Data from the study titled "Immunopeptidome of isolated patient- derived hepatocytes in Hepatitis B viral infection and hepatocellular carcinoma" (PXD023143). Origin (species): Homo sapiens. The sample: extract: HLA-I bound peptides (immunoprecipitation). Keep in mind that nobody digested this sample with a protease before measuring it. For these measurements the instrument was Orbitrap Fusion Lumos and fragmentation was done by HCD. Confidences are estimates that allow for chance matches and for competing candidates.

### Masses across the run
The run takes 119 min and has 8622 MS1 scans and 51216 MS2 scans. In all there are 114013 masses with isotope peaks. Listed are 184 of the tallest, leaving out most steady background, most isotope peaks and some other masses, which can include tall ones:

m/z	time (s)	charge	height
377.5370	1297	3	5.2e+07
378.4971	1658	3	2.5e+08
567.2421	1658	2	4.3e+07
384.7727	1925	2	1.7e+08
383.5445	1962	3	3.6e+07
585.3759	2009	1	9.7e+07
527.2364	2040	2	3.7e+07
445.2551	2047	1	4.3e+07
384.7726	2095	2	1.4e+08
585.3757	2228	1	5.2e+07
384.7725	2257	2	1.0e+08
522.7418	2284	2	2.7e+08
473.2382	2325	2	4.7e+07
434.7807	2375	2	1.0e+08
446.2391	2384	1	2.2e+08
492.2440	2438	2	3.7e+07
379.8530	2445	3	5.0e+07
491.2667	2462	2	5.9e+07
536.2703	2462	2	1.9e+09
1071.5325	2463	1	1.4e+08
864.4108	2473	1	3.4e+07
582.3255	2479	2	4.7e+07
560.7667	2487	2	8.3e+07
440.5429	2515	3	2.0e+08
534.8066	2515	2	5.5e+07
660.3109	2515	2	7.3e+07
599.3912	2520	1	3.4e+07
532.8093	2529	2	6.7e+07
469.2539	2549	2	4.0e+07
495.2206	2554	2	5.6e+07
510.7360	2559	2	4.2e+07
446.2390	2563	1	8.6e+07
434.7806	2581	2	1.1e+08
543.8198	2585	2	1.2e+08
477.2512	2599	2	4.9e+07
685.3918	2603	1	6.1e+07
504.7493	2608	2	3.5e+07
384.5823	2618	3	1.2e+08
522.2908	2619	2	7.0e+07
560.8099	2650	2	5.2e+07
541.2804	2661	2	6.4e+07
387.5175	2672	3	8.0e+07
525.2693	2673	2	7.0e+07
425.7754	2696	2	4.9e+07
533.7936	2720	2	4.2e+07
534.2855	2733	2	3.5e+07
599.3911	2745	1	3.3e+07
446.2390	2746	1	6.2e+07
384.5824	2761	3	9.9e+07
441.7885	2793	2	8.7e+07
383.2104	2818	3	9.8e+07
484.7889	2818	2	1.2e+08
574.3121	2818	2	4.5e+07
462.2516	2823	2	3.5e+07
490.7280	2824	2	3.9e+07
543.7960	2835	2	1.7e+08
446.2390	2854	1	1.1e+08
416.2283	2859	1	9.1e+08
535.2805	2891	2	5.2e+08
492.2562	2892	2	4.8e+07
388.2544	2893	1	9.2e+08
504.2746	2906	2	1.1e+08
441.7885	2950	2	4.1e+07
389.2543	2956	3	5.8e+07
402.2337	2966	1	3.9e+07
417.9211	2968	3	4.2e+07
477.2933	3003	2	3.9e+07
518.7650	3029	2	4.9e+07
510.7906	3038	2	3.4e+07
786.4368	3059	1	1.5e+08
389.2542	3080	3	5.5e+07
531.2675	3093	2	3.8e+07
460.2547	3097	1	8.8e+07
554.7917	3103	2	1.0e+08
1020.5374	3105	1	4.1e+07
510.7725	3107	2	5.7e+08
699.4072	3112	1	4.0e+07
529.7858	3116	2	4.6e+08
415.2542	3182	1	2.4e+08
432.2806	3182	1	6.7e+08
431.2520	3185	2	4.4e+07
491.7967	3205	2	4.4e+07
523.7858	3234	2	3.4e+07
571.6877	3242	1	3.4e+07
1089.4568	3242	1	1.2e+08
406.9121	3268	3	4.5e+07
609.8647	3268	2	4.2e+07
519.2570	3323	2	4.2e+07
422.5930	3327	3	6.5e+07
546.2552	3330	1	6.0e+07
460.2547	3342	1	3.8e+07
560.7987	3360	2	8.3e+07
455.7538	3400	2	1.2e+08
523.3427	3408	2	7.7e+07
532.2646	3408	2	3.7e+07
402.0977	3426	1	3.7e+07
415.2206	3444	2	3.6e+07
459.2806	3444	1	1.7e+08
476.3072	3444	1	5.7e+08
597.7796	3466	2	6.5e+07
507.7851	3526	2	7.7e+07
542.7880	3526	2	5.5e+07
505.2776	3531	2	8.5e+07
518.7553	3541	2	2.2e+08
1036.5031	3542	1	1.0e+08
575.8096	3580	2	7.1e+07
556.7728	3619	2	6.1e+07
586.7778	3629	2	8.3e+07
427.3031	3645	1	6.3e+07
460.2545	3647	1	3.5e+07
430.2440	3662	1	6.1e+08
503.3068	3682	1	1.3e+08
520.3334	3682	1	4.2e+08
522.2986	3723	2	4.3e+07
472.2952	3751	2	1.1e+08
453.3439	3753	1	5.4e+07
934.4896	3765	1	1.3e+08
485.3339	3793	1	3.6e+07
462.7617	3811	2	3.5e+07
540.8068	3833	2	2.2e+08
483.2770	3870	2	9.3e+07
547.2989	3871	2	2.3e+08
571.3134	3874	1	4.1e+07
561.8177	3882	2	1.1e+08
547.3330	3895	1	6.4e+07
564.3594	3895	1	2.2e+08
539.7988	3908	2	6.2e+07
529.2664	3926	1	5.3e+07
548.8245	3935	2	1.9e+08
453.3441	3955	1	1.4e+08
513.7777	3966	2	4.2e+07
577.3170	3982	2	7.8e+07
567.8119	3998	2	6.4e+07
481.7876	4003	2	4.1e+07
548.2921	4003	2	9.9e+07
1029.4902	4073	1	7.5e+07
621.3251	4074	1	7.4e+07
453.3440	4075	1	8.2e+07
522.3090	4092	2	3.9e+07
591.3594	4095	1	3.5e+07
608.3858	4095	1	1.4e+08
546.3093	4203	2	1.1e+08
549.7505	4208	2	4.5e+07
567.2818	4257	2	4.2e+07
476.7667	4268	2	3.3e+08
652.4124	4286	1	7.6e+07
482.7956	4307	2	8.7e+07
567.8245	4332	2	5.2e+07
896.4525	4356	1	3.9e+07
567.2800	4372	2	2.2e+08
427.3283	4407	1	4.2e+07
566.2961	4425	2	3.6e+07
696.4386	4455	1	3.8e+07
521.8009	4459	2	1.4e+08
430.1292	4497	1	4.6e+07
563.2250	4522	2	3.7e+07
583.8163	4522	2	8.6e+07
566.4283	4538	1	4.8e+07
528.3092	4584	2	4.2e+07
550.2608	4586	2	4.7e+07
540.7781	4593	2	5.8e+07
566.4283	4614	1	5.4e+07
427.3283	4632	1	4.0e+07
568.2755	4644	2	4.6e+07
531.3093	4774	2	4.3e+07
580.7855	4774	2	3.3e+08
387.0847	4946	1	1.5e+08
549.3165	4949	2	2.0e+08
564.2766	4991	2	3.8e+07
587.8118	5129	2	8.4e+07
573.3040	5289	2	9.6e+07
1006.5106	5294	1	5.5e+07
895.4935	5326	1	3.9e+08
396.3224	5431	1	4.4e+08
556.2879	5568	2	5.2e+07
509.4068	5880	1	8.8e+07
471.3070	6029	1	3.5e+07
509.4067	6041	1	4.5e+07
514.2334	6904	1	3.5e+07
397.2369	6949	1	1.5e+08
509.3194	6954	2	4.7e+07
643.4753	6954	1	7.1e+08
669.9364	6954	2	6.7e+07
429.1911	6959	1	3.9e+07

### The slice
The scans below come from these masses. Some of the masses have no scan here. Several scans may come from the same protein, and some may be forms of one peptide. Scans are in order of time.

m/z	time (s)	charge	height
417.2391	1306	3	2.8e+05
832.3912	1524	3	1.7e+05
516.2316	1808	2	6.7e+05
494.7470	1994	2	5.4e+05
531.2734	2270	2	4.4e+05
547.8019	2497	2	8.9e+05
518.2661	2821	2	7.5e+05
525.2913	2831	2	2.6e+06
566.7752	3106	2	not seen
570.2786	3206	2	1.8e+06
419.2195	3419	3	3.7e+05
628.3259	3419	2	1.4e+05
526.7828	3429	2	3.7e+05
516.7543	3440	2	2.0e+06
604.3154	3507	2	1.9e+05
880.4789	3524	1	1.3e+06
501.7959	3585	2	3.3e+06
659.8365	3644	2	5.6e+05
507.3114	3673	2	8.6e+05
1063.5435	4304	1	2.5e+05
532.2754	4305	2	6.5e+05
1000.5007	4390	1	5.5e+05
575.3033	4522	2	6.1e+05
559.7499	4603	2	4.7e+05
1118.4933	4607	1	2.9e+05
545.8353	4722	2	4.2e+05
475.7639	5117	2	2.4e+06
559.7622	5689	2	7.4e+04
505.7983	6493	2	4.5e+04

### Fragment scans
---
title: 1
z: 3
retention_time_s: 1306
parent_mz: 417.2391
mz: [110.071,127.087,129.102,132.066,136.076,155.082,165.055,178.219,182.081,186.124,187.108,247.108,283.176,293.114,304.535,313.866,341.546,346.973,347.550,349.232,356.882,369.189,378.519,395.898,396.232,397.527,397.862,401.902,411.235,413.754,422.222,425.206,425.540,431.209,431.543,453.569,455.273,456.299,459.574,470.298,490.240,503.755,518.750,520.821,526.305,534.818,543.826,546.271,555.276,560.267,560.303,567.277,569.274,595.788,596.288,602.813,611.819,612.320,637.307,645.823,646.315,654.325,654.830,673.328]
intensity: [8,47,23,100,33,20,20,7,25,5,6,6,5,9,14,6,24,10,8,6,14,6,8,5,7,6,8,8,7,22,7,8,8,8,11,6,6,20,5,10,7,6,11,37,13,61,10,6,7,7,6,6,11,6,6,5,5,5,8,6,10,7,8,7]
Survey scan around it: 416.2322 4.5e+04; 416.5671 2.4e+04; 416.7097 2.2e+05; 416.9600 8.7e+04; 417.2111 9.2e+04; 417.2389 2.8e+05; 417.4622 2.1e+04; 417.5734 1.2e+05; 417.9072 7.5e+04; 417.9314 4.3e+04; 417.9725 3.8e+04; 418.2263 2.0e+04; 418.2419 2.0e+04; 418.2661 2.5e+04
Putative IDs:
- KKRRQELEY - moderate
- RQKRKELEY - very weak
More than one sequence is compatible with the scan.
From: Ubiquitin carboxyl-terminal hydrolase 44 (USP44, Q9H0E7), if the peptide is right
Fragment matches for the first candidate: 129.102 b2++, 136.076 imm(Y), 182.081 y1+, 293.114 y2-H2O+, 349.232 b5++, 411.235 precursor-H2O+++, 413.754 b6++, 470.298 b7++, 526.305 b8-NH3++, 534.818 b8++

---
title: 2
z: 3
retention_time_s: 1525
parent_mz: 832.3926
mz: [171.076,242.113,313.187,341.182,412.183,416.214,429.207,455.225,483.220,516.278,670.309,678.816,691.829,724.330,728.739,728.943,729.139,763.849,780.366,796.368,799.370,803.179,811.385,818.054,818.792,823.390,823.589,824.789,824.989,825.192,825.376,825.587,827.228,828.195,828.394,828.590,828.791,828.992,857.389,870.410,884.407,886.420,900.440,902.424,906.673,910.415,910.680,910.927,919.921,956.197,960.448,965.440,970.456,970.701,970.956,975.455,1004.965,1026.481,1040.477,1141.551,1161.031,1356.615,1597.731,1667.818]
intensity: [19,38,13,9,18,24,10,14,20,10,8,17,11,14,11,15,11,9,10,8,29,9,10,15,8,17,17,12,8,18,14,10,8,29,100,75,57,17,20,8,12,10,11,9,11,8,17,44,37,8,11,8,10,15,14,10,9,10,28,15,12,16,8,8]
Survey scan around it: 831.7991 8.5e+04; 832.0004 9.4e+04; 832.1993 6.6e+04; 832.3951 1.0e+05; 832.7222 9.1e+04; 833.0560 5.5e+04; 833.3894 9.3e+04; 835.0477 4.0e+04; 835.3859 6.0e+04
Putative IDs: none found

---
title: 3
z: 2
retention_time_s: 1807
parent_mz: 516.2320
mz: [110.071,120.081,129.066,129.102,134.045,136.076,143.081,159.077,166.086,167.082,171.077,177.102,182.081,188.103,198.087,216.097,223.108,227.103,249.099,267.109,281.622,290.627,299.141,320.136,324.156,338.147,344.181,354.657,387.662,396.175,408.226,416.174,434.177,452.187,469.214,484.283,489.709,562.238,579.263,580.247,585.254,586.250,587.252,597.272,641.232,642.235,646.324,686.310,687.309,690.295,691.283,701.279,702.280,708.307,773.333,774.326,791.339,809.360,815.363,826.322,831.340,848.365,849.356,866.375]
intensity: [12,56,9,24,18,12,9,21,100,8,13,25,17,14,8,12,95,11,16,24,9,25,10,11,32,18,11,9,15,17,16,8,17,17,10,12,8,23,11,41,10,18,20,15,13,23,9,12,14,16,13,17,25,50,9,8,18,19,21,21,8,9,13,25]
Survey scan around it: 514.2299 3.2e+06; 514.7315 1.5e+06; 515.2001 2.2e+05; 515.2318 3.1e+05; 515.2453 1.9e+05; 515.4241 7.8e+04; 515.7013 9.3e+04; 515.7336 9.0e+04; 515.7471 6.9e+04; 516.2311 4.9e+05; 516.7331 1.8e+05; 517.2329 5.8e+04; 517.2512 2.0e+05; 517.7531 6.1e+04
Putative IDs:
- EHANQQTGF - very strong
From: G protein pathway suppressor 2 (GPS2, Q13227)
Fragment matches: 110.071 imm(H), 120.081 imm(F), 159.077 internal TG, 166.086 y1+, 223.108 y2+, 249.099 b2-H2O+, 267.109 b2+, 281.622 b5-H2O++, 290.627 b5++, 320.136 b3-H2O+, 324.156 y3+, 338.147 b3+, 354.657 b6++, 396.175 b7-H2O++, 434.177 b4-H2O+, 452.187 b4+, 562.238 b5-H2O+, 580.247 b5+, 690.295 b6-H2O+, 691.283 b6-NH3+, 708.307 b6+, 791.339 b7-H2O+, 809.360 b7+, 848.365 b8-H2O+, 849.356 b8-NH3+, 866.375 b8+

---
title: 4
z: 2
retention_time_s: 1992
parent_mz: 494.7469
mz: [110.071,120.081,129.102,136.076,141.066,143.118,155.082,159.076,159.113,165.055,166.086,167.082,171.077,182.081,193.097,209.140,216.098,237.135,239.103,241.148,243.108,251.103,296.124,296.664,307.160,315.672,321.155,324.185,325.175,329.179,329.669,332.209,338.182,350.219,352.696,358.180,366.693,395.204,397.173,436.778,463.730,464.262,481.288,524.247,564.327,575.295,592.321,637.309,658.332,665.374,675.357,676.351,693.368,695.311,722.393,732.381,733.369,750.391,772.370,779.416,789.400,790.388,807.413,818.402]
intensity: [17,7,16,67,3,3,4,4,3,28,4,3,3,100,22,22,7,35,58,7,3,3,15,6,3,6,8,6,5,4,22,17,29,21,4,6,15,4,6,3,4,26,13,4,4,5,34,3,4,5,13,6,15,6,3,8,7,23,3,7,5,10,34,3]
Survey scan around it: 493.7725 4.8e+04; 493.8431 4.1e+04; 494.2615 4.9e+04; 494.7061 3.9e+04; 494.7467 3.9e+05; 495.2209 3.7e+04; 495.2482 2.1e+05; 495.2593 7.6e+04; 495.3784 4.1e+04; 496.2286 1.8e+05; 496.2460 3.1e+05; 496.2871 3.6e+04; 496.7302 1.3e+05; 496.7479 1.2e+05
Putative IDs:
- HVINQTGGY - very strong
From: Pre-B-cell leukemia transcription factor 3 (PBX3, P40426)
Fragment matches: 110.071 imm(H), 136.076 imm(Y), 141.066 internal TG-H2O, 159.076 internal TG, 182.081 y1+, 209.140 a2+, 216.098 internal TGG, 237.135 b2+, 239.103 y2+, 243.108 internal NQ, 296.124 y3+, 296.664 b5++, 332.209 b3-H2O+, 338.182 b6-H2O++, 350.219 b3+, 366.693 b7-H2O++, 395.204 b8-H2O++, 397.173 y4+, 464.262 b4+, 564.327 a5+, 575.295 b5-NH3+, 592.321 b5+, 665.374 a6+, 675.357 b6-H2O+, 693.368 b6+, 722.393 a7+, 732.381 b7-H2O+, 733.369 b7-NH3+, 750.391 b7+, 779.416 a8+, 789.400 b8-H2O+, 790.388 b8-NH3+, 807.413 b8+

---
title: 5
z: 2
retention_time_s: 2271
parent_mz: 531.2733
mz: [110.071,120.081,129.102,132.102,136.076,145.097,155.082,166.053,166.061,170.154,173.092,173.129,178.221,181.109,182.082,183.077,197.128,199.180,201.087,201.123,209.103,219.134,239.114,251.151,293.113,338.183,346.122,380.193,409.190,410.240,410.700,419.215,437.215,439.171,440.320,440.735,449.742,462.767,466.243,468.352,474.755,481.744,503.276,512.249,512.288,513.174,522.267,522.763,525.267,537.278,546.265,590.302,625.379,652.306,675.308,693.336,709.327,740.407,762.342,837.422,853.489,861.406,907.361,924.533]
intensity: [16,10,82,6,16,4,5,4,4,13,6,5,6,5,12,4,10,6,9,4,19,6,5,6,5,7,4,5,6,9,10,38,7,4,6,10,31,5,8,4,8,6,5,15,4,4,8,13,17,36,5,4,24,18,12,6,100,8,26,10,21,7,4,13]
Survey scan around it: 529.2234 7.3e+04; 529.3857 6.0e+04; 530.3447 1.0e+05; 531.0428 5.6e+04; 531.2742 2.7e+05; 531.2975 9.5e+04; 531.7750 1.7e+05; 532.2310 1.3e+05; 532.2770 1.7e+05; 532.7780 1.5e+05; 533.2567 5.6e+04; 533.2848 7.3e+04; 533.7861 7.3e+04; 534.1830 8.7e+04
Putative IDs:
- [Gln->pyro-Glu]-QLKGDAQRY - very strong
From: E3 ubiquitin-protein ligase BRE1B (RNF40, O75150)
Fragment matches: 136.076 imm(Y), 182.082 y1+, 197.128 a2+, 338.183 y2+, 410.240 b4+, 410.700 y7-NH3++, 419.215 y7++, 440.735 b8++, 466.243 y3+, 522.267 precursor-H2O++, 522.763 precursor-NH3++, 525.267 b5+, 537.278 y4+, 652.306 y5+, 709.327 y6+, 837.422 y7+
Further peaks fit a co-eluting peptide: EAVSYSSRY (2+), giving 201.087 b2+, 512.249 y4+, 675.308 y5+, 762.342 y6+, 861.406 y7+

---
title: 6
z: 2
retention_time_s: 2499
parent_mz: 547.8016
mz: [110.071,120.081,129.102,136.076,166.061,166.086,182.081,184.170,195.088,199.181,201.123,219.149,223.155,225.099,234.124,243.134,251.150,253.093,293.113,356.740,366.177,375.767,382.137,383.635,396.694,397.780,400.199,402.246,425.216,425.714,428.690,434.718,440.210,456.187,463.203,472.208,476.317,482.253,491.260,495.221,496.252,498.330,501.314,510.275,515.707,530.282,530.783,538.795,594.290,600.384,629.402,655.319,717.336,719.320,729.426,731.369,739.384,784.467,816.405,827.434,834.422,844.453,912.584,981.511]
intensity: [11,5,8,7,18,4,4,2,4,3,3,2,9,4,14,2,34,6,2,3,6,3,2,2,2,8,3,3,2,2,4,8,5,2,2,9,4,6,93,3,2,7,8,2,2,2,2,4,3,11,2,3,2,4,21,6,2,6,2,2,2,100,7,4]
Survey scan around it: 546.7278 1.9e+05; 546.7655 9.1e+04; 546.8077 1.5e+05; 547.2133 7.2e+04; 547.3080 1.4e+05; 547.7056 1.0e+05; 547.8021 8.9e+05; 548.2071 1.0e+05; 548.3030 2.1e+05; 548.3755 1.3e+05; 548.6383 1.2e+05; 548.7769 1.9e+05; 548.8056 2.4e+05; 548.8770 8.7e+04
Putative IDs:
- IHDEVVNRL - very strong
From: Alpha-aminoadipic semialdehyde dehydrogenase (ALDH7A1, P49419)
Fragment matches: 110.071 imm(H), 223.155 a2+, 225.099 internal HD-CO, 251.150 b2+, 253.093 internal HD, 366.177 b3+, 382.137 internal HDE, 402.246 y3+, 482.253 b8++, 491.260 y8++, 495.221 b4+, 501.314 y4+, 538.795 precursor-H2O++, 594.290 b5+, 600.384 y5+, 729.426 y6+, 827.434 y7-NH3+, 844.453 y7+, 981.511 y8+

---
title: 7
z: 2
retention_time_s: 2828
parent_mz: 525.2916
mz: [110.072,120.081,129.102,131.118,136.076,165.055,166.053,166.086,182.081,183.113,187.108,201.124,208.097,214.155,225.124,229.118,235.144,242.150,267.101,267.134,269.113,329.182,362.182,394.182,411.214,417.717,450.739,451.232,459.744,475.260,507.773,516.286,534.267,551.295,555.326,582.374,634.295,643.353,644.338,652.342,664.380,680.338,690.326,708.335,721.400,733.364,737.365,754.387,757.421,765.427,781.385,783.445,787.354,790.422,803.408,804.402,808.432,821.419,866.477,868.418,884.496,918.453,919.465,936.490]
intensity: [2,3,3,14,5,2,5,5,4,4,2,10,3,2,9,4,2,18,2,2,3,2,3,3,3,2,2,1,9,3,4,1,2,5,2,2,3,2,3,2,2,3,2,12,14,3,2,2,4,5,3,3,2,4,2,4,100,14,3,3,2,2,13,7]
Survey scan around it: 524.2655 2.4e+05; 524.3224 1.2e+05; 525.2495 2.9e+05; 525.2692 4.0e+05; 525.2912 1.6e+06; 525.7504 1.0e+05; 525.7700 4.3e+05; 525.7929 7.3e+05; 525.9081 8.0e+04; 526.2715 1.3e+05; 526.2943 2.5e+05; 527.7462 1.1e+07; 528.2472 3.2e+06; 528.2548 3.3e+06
Putative IDs:
- LQSGIRQTF - very strong
From: Fasciculation and elongation protein zeta-1 (FEZ1, Q99689)
Fragment matches: 120.081 imm(F), 166.086 y1+, 214.155 a2+, 225.124 b2-NH3+, 242.150 b2+, 267.134 y2+, 329.182 b3+, 459.744 y8-H2O++, 516.286 precursor-H2O++, 534.267 y4-NH3+, 551.295 y4+, 664.380 y5+, 721.400 y6+, 783.445 b7+, 790.422 y7-H2O+, 808.432 y7+, 866.477 b8-H2O+, 884.496 b8+, 919.465 y8-NH3+, 936.490 y8+

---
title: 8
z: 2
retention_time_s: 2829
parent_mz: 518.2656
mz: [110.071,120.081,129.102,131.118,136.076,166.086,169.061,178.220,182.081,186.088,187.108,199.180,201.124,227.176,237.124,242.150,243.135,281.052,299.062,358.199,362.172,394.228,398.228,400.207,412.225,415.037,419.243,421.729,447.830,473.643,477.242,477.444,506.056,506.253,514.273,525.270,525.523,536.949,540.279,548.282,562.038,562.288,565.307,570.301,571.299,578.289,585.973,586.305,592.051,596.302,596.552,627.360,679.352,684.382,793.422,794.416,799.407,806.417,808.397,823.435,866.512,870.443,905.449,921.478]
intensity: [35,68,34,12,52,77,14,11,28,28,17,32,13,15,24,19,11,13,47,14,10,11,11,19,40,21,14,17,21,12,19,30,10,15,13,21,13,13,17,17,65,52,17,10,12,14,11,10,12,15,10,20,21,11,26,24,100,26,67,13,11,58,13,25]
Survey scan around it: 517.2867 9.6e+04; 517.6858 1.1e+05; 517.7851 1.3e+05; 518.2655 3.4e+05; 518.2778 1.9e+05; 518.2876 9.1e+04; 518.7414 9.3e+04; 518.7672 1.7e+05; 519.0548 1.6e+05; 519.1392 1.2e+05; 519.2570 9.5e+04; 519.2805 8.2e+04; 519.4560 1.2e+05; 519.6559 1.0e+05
Putative IDs:
- TQRQLGDAF - very strong
From: Arfaptin-1 (ARFIP1, P53367)
Fragment matches: 120.081 imm(F), 166.086 y1+, 237.124 y2+, 400.207 b7++, 514.273 b4+, 627.360 b5+, 684.382 b6+, 799.407 b7+, 806.417 y7+, 870.443 b8+

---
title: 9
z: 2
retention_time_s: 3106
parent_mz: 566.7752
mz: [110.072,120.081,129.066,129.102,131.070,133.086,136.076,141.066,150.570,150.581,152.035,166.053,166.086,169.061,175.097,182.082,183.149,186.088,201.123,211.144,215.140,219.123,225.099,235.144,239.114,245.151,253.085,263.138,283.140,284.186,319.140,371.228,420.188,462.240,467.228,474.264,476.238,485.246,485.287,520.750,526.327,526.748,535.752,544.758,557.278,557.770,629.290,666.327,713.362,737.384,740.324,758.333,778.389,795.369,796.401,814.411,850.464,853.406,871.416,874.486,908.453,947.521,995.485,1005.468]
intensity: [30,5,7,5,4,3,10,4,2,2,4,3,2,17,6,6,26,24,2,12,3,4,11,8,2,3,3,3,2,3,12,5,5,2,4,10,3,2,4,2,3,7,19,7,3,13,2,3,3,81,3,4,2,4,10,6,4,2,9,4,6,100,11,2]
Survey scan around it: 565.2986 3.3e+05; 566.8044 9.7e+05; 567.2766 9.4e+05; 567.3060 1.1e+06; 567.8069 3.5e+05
Putative IDs:
- HSIEVFTHY - very strong
From: Lysyl oxidase homolog 4 (LOXL4, Q96JB6)
Fragment matches: 110.072 imm(H), 120.081 imm(F), 136.076 imm(Y), 182.082 y1+, 225.099 b2+, 319.140 y2+, 420.188 y3+, 467.228 b4+, 476.238 b8++, 557.770 precursor-H2O++, 666.327 y5+, 713.362 b6+, 795.369 y6+, 796.401 b7-H2O+, 814.411 b7+, 908.453 y7+, 995.485 y8+

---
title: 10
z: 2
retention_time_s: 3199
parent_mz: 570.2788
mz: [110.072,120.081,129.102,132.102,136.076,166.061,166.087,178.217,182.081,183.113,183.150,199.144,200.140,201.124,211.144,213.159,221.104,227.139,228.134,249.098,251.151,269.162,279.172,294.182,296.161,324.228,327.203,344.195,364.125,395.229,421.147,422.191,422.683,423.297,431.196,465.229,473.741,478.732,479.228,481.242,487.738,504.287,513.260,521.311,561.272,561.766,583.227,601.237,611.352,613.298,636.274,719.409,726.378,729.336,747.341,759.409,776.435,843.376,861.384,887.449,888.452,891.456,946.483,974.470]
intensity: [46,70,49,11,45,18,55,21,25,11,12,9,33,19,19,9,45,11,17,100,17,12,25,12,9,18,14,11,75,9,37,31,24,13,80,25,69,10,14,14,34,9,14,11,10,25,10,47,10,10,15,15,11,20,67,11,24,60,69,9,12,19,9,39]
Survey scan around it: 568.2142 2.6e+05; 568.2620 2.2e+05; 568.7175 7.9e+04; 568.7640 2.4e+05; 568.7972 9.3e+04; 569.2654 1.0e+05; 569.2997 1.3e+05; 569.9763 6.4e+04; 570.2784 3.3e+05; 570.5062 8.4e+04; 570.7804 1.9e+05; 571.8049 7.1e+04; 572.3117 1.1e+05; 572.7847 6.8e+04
Putative IDs:
- [Gln->pyro-Glu]-QHDGPTKNLF - very strong
From: Kinesin-associated protein 3 (KIFAP3, Q92845)
Fragment matches: 110.072 imm(H), 120.081 imm(F), 166.087 y1+, 200.140 internal NL-CO, 221.104 a2+, 228.134 internal NL, 249.098 b2+, 279.172 y2+, 327.203 internal PTK, 344.195 internal TKN, 364.125 b3+, 421.147 b4+, 422.191 b8-H2O++, 422.683 b8-NH3++, 431.196 b8++, 478.732 b9-H2O++, 479.228 b9-NH3++, 487.738 b9++, 504.287 y4-NH3+, 521.311 y4+, 561.272 precursor-H2O++, 561.766 precursor-NH3++, 601.237 b6-H2O+, 719.409 y6+, 729.336 b7-H2O+, 747.341 b7+, 759.409 y7-NH3+, 776.435 y7+, 843.376 b8-H2O+, 861.384 b8+, 891.456 y8+, 974.470 b9+

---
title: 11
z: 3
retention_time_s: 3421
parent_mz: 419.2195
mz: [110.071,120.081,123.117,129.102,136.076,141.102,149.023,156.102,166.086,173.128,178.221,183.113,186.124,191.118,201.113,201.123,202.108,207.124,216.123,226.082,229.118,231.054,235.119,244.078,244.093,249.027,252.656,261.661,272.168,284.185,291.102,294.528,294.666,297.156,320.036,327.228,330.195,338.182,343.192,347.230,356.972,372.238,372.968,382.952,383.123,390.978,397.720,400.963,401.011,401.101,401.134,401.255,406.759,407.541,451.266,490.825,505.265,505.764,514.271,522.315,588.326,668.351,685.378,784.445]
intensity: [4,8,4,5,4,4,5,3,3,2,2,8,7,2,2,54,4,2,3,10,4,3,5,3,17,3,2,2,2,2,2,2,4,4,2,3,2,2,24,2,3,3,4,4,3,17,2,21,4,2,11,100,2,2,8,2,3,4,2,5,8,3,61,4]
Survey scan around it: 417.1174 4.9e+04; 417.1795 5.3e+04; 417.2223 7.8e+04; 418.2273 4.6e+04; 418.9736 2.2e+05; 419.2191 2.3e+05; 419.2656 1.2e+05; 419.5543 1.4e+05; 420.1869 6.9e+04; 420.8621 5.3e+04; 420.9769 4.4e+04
Putative IDs:
- DLENVPHLRY - very strong
From: Prolargin (PRELP, P51888)
Fragment matches: 110.071 imm(H), 136.076 imm(Y), 201.123 a2+, 229.118 b2+, 294.666 y4++, 338.182 y2+, 343.192 y5++, 451.266 y3+, 505.265 y8-H2O++, 505.764 y8-H2O++ isotope, 514.271 y8++, 588.326 y4+, 668.351 y5-NH3+, 685.378 y5+, 784.445 y6+

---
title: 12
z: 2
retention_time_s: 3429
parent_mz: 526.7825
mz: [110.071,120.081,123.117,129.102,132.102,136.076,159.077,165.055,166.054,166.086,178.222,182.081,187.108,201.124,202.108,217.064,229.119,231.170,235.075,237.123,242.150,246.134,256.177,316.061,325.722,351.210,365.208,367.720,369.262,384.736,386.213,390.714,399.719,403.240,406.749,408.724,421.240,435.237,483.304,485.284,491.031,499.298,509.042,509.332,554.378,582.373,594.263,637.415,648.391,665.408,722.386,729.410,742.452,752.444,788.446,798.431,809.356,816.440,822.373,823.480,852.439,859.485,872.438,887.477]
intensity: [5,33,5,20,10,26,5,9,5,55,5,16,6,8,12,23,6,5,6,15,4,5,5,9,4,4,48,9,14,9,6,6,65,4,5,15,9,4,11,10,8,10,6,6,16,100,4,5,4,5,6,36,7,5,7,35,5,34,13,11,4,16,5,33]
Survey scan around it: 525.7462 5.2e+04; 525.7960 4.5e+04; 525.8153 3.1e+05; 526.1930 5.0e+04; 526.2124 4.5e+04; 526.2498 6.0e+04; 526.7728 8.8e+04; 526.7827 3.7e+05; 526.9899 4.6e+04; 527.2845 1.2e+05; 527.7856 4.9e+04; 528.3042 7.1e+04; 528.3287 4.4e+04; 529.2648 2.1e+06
Putative IDs:
- RVLGGVM[Oxidation]SAF - very strong
From: Apolipoprotein L6 (APOL6, Q9BWW8)
Fragment matches: 120.081 imm(F), 159.077 internal SA, 166.086 y1+, 217.064 internal M[Oxidation]S-H2O, 235.075 internal M[Oxidation]S, 237.123 y2+, 256.177 b2+, 365.208 b7++, 369.262 b3+, 399.719 b8-H2O++, 408.724 b8++, 435.237 b9-H2O++, 483.304 b5+, 554.378 a6+, 582.373 b6+, 665.408 b7-CH4SO+, 729.410 b7+, 752.444 b8-CH4SO+, 788.446 a8+, 798.431 b8-H2O+, 816.440 b8+, 823.480 b9-CH4SO+, 859.485 a9+, 887.477 b9+

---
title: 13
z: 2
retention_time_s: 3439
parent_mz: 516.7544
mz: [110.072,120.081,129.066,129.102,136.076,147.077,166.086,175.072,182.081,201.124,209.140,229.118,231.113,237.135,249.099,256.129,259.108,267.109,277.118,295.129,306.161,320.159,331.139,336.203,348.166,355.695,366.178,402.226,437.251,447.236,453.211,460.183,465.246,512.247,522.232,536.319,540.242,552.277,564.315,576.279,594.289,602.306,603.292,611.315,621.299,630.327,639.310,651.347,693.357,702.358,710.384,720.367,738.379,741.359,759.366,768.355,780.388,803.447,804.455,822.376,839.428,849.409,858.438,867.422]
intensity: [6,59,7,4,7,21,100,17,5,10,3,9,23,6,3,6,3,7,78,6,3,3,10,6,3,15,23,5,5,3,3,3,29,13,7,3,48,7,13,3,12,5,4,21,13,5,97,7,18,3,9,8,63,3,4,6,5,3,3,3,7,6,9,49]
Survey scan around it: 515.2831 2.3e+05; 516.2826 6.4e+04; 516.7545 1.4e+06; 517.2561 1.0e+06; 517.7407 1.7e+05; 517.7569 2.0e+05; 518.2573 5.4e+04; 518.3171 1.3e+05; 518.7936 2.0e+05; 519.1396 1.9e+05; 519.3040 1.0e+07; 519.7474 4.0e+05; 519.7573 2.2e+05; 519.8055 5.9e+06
Putative IDs:
- SSVEHVVEF - very strong
From: Low-density lipoprotein receptor-related protein 5 (LRP5, O75197)
Fragment matches: 110.072 imm(H), 120.081 imm(F), 147.077 a2+, 166.086 y1+, 175.072 b2+, 201.124 internal VE-CO, 209.140 internal HV-CO, 229.118 internal VE, 237.135 internal HV, 249.099 internal EH-H2O, 256.129 b3-H2O+, 267.109 internal EH, 277.118 y2-H2O+, 295.129 y2+, 320.159 b6++, 336.203 internal HVV, 348.166 internal VEH-H2O, 366.178 internal VEH, 453.211 internal SVEH, 465.246 internal VEHV, 512.247 a5+, 522.232 b5-H2O+, 540.242 b5+, 611.315 a6+, 621.299 b6-H2O+, 630.327 y5+, 639.310 b6+, 710.384 a7+, 720.367 b7-H2O+, 738.379 b7+, 741.359 y6-H2O+, 759.366 y6+, 839.428 a8+, 849.409 b8-H2O+, 858.438 y7+, 867.422 b8+

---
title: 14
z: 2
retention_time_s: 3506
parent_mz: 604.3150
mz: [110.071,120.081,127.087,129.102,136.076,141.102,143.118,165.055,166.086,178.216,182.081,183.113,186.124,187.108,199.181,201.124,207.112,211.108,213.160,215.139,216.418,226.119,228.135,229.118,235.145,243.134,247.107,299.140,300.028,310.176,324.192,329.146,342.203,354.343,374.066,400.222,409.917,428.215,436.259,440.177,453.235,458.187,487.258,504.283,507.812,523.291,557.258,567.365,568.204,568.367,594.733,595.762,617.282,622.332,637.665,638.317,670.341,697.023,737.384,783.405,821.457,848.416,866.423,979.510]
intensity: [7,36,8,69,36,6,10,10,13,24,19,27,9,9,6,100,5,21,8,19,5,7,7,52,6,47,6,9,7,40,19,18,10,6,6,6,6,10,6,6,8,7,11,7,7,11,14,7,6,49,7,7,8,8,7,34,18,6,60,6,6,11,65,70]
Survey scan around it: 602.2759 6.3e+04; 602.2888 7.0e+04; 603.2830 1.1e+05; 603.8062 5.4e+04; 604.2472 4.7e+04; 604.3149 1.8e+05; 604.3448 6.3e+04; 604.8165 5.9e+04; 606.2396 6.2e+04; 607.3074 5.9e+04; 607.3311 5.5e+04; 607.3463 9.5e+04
Putative IDs:
- EVLEVDNVKY - very strong
From: Protein AF-17 (MLLT6, P55198)
Fragment matches: 136.076 imm(Y), 182.081 y1+, 201.124 a2+, 211.108 b2-H2O+, 213.160 internal VL, 215.139 internal LE-CO, 229.118 b2+, 243.134 internal LE, 310.176 y2+, 324.192 b3-H2O+, 329.146 internal VDN, 342.203 b3+, 428.215 internal VDNV, 453.235 b4-H2O+, 458.187 internal EVDN, 523.291 y4+, 638.317 y5+, 737.384 y6+, 848.416 y7-H2O+, 866.423 y7+, 979.510 y8+

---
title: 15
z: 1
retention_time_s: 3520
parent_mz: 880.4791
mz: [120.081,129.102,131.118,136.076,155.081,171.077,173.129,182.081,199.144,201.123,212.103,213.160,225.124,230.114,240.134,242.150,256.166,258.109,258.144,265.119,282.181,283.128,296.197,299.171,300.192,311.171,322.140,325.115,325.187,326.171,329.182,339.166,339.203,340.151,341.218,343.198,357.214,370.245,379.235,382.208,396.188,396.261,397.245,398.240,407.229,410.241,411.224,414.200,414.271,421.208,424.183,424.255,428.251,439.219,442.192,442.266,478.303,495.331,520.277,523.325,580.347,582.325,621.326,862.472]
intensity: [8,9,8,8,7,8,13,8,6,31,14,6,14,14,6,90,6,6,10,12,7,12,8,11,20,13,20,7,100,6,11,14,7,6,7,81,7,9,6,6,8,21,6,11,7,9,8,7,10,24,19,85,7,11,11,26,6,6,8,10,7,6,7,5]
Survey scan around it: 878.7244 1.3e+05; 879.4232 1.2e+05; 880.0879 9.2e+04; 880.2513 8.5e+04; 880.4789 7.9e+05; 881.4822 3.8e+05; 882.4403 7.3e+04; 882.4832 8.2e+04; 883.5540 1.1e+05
Putative IDs:
- LQTVVGTY - very strong
From: Caprin-1 (CAPRIN1, Q14444)
Fragment matches: 136.076 imm(Y), 173.129 internal TV-CO, 182.081 y1+, 199.144 internal VV, 201.123 internal TV, 212.103 internal QT-H2O, 230.114 internal QT, 240.134 internal VGT-H2O, 242.150 b2+, 256.166 internal VVG, 258.144 internal VGT, 265.119 y2-H2O+, 282.181 internal TVV-H2O, 283.128 y2+, 300.192 internal TVV, 311.171 internal QTV-H2O, 322.140 y3-H2O+, 329.182 internal QTV, 340.151 y3+, 343.198 b3+, 357.214 internal TVVG, 414.271 a4+, 421.208 y4-H2O+, 424.255 b4-H2O+, 428.251 internal QTVV, 439.219 y4+, 442.266 b4+, 520.277 y5-H2O+, 523.325 b5-H2O+, 580.347 b6-H2O+, 621.326 y6-H2O+, 862.472 precursor-H2O+

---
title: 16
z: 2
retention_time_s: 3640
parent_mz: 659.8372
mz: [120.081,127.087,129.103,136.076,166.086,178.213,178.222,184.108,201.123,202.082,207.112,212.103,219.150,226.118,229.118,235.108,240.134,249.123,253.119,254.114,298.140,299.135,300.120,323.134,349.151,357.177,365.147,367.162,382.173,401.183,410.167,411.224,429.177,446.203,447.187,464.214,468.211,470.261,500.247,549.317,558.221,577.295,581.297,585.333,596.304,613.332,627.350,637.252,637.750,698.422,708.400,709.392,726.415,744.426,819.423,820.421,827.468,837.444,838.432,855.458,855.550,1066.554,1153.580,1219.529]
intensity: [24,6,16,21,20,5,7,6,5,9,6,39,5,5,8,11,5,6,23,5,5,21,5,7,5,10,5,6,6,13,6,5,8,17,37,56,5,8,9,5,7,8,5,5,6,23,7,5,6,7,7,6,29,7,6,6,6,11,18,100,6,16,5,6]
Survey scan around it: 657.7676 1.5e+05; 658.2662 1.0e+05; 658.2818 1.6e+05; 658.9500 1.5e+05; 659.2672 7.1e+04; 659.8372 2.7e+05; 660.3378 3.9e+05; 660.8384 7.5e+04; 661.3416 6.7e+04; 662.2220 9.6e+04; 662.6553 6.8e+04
Putative IDs:
- KQNELLEPNSF - very strong
From: ETS-related transcription factor Elf-1 (ELF1, P32519)
Fragment matches: 120.081 imm(F), 166.086 y1+, 184.108 internal PN-CO, 202.082 internal NS, 212.103 internal PN, 235.108 y2-H2O+, 240.134 b2-NH3+, 253.119 y2+, 299.135 internal PNS, 349.151 y3-H2O+, 357.177 internal NEL, 367.162 y3+, 446.203 y4-H2O+, 447.187 y4-NH3+, 464.214 y4+, 470.261 internal NELL, 500.247 b4+, 577.295 b10++, 585.333 a5+, 596.304 b5-NH3+, 613.332 b5+, 698.422 a6+, 708.400 b6-H2O+, 709.392 b6-NH3+, 726.415 b6+, 819.423 y7+, 827.468 a7+, 837.444 b7-H2O+, 838.432 b7-NH3+, 855.458 b7+, 1066.554 b9+, 1153.580 b10+

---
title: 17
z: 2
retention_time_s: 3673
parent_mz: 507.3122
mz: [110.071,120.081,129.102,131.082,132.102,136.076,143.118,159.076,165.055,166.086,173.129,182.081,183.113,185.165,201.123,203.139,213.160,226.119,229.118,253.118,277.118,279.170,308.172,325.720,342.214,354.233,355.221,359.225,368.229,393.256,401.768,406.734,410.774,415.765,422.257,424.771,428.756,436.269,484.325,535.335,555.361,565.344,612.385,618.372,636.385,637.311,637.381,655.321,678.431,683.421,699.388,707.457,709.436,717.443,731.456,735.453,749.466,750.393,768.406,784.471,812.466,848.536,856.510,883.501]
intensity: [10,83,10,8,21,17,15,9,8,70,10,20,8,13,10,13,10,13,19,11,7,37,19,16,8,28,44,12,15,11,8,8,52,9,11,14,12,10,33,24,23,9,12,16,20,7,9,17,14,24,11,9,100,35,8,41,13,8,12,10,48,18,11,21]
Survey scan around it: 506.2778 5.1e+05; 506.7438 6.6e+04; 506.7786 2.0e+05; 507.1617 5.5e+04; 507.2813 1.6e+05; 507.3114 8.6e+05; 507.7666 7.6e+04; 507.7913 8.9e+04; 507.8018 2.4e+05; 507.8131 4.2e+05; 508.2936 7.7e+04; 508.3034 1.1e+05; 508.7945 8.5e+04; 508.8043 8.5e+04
Putative IDs:
- GLHKVTVLF - very strong
From: Filamin-B (FLNB, O75369) (or a close relative)
Fragment matches: 110.071 imm(H), 120.081 imm(F), 143.118 a2+, 166.086 y1+, 279.170 y2+, 308.172 b3+, 359.225 b7-H2O++, 368.229 b7++, 415.765 b8-H2O++, 422.257 y7++, 424.771 b8++, 436.269 b4+, 535.335 b5+, 618.372 b6-H2O+, 636.385 b6+, 707.457 a7+, 717.443 b7-H2O+, 735.453 b7+, 848.536 b8+

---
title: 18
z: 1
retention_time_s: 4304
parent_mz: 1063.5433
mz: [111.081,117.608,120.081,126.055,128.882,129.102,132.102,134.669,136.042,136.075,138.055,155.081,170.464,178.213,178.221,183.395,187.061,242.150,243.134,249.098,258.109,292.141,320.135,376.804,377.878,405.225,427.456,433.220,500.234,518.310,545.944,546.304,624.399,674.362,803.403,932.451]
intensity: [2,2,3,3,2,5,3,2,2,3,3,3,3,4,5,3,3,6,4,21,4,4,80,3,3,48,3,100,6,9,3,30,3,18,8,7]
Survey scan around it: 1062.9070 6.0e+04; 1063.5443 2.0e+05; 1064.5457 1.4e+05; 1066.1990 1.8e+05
Putative IDs:
- [Gln->pyro-Glu]-QHALLQEEL - very strong
From: Rho guanine nucleotide exchange factor 2 (ARHGEF2, Q92974)
Fragment matches: 132.102 y1+, 242.150 internal LQ, 243.134 y2-H2O+, 249.098 b2+, 258.109 internal QE, 292.141 a3+, 320.135 b3+, 405.225 a4+, 433.220 b4+, 500.234 y4-H2O+, 518.310 a5+, 546.304 b5+, 674.362 b6+, 803.403 b7+, 932.451 b8+

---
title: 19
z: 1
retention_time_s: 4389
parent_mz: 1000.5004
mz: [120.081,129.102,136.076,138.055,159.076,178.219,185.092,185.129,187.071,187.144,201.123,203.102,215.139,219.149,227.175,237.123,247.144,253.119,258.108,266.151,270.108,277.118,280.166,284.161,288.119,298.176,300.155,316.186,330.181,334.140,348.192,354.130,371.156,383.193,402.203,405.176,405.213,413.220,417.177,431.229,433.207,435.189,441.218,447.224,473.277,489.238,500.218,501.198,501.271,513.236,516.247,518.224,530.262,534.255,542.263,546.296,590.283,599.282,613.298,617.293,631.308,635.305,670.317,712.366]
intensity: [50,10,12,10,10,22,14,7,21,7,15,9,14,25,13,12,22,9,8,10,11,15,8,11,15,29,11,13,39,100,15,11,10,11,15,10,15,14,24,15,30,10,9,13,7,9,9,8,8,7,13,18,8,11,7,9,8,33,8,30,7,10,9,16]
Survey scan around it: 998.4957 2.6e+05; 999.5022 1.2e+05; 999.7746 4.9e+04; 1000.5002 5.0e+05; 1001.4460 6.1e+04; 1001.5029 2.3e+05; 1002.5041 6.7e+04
Putative IDs:
- GEFVTTIAY - very strong
From: SWI/SNF-related matrix-associated actin-dependent regulator of chromatin subfamily B member 1 (SMARCB1, Q12824)
Fragment matches: 120.081 imm(F), 136.076 imm(Y), 159.076 a2+, 187.071 b2+, 253.119 y2+, 298.176 internal TTI-H2O, 316.186 internal TTI, 334.140 b3+, 348.192 y3-H2O+, 405.213 a4+, 433.207 b4+, 516.247 b5-H2O+, 534.255 b5+, 617.293 b6-H2O+, 635.305 b6+

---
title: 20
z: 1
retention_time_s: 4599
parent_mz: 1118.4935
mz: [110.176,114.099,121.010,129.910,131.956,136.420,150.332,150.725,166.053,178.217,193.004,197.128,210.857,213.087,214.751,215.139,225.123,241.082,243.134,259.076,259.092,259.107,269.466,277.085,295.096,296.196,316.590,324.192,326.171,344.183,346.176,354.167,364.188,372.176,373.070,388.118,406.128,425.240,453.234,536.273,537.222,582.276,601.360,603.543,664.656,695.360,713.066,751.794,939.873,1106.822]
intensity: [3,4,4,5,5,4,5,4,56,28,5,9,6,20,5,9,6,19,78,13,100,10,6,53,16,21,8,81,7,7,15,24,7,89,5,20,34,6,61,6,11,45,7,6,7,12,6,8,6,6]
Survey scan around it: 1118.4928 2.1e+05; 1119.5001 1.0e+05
Putative IDs:
- [Gln->pyro-Glu]-QVIEEIEEM[Oxidation] - very strong
From: Fasciculation and elongation protein zeta-1 (FEZ1, Q99689) (or a close relative)
Fragment matches: 166.053 y1+, 277.085 y2-H2O+, 295.096 y2+, 296.196 a3+, 324.192 b3+, 354.167 internal IEE-H2O, 372.176 internal IEE, 406.128 y3-H2O+, 425.240 a4+, 453.234 b4+, 537.222 y4+, 582.276 b5+, 695.360 b6+

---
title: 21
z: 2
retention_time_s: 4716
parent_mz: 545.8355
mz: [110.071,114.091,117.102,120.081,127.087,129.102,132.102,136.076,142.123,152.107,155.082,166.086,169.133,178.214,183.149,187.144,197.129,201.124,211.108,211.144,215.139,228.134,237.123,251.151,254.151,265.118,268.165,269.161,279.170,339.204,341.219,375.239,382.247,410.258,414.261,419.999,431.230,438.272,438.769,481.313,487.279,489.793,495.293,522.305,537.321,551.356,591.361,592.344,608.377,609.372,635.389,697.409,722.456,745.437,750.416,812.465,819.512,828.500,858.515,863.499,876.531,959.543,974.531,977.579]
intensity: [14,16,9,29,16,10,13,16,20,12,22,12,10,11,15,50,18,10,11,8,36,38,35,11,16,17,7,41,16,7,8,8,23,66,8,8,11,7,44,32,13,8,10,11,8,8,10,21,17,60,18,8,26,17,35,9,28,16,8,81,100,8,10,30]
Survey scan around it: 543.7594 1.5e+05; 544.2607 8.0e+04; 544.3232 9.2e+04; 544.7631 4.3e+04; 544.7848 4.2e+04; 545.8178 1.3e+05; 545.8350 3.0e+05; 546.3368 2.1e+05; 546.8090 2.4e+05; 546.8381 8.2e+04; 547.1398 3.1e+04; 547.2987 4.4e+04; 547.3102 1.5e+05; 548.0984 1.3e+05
Putative IDs:
- LTGPIQVIHL - very strong
From: FYN-binding protein 1 (FYB1, O15117)
Fragment matches: 110.071 imm(H), 114.091 y1-H2O+, 127.087 internal GP-CO, 132.102 y1+, 155.082 internal GP, 183.149 internal PI-CO, 187.144 a2+, 197.129 b2-H2O+, 211.144 internal PI, 215.139 b2+, 251.151 y2-H2O+, 254.151 b3-H2O+, 268.165 internal GPI, 269.161 y2+, 339.204 internal PIQ, 382.247 y3+, 410.258 y7++, 438.272 internal PIQV, 438.769 y8++, 481.313 y4+, 537.321 precursor-NH3++, 551.356 internal PIQVI, 592.344 b6-H2O+, 609.372 y5+, 722.456 y6+, 819.512 y7+, 876.531 y8+, 977.579 y9+
Further peaks fit a co-eluting peptide: VQIDITRVF (2+), giving 166.086 y1+, 228.134 b2+, 341.219 b3+, 522.305 y4+, 635.389 y5+, 750.416 y6+, 863.499 y7+

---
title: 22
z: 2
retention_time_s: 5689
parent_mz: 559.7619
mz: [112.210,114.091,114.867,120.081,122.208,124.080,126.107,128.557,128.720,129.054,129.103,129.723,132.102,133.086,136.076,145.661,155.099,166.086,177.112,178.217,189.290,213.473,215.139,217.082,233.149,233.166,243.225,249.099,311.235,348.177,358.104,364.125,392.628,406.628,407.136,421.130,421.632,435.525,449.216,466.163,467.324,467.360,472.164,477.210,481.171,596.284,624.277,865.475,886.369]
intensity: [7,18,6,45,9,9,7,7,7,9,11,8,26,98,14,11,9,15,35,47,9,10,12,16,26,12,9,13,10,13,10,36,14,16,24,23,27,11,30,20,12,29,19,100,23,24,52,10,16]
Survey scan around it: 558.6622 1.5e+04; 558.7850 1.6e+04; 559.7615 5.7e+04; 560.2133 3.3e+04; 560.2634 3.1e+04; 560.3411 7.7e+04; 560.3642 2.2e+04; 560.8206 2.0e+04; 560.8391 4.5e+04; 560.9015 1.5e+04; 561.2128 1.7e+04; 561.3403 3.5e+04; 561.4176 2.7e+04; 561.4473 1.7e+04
Putative IDs:
- [Gln->pyro-Glu]-QHDLFFDTL - very strong
From: Glycine dehydrogenase (decarboxylating), mitochondrial (GLDC, P23378)
Fragment matches: 114.091 y1-H2O+, 120.081 imm(F), 132.102 y1+, 215.139 y2-H2O+, 233.149 y2+, 249.099 b2+, 348.177 y3+, 364.125 b3+, 449.216 a4+, 477.210 b4+, 596.284 a5+, 624.277 b5+, 886.369 b7+

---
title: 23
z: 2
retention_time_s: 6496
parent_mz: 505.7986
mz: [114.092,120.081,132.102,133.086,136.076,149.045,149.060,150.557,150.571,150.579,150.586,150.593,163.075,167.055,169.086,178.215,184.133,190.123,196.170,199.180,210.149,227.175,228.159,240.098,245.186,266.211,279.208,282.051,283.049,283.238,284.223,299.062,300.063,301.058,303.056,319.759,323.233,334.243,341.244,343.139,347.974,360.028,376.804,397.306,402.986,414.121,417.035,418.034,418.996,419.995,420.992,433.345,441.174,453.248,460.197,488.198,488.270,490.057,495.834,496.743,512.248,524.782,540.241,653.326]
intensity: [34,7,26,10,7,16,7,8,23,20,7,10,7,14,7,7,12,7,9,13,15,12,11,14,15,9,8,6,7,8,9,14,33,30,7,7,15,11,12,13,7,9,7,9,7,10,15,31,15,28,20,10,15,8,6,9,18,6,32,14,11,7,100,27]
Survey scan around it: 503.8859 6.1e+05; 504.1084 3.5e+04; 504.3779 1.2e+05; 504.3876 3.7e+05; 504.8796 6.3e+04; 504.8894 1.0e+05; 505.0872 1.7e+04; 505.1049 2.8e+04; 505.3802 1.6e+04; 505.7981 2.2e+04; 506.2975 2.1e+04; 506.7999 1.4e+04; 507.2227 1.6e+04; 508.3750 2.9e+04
Putative IDs:
- [Gln->pyro-Glu]-QQSNVILLL - very strong
From: von Willebrand factor A domain-containing protein 8 (VWA8, A3KMH1)
Fragment matches: 114.092 y1-H2O+, 132.102 y1+, 227.175 y2-H2O+, 240.098 b2+, 245.186 y2+, 441.174 b4+, 512.248 a5+, 540.241 b5+, 653.326 b6+

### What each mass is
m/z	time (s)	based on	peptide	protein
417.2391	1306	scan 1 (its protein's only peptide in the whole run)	KKRRQELEY (uncertain)	USP44, if the peptide is right (rests on one peptide)
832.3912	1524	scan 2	unassigned	-
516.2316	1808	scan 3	EHANQQTGF	GPS2
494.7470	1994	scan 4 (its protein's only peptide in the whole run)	HVINQTGGY	PBX3 (rests on one peptide)
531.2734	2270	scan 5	[Gln->pyro-Glu]-QLKGDAQRY	RNF40
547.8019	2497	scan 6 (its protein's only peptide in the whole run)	IHDEVVNRL	ALDH7A1 (rests on one peptide)
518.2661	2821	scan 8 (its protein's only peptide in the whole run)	TQRQLGDAF	ARFIP1 (rests on one peptide)
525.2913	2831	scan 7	LQSGIRQTF	FEZ1
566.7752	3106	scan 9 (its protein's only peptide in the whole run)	HSIEVFTHY	LOXL4 (rests on one peptide)
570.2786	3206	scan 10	[Gln->pyro-Glu]-QHDGPTKNLF	KIFAP3
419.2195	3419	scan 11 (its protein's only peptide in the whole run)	DLENVPHLRY	PRELP (rests on one peptide)
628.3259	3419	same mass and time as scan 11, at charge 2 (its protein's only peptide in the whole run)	DLENVPHLRY	PRELP (rests on one peptide)
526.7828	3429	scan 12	RVLGGVM[Oxidation]SAF	APOL6
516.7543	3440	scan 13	SSVEHVVEF	LRP5
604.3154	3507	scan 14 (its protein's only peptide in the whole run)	EVLEVDNVKY	MLLT6 (rests on one peptide)
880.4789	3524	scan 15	LQTVVGTY	CAPRIN1
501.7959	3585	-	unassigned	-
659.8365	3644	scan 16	KQNELLEPNSF	ELF1
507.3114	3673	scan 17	GLHKVTVLF	FLNB (or a close relative)
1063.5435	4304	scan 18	[Gln->pyro-Glu]-QHALLQEEL	ARHGEF2
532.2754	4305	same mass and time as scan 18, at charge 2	[Gln->pyro-Glu]-QHALLQEEL	ARHGEF2
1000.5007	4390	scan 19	GEFVTTIAY	SMARCB1
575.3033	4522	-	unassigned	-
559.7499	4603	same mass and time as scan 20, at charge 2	[Gln->pyro-Glu]-QVIEEIEEM[Oxidation]	FEZ1 (or a close relative)
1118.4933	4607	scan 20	[Gln->pyro-Glu]-QVIEEIEEM[Oxidation]	FEZ1 (or a close relative)
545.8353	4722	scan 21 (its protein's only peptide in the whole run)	LTGPIQVIHL	FYB1 (rests on one peptide)
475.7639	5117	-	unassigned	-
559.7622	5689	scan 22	[Gln->pyro-Glu]-QHDLFFDTL	GLDC
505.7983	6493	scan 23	[Gln->pyro-Glu]-QQSNVILLL	VWA8

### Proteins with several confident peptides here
- Scans 7 and 20: 2 peptides of Fasciculation and elongation protein zeta-1 (FEZ1, Q99689). These scans cover residues 166-174 and 324-332 of its 392 residues. 1 of the peptides could also come from a close relative.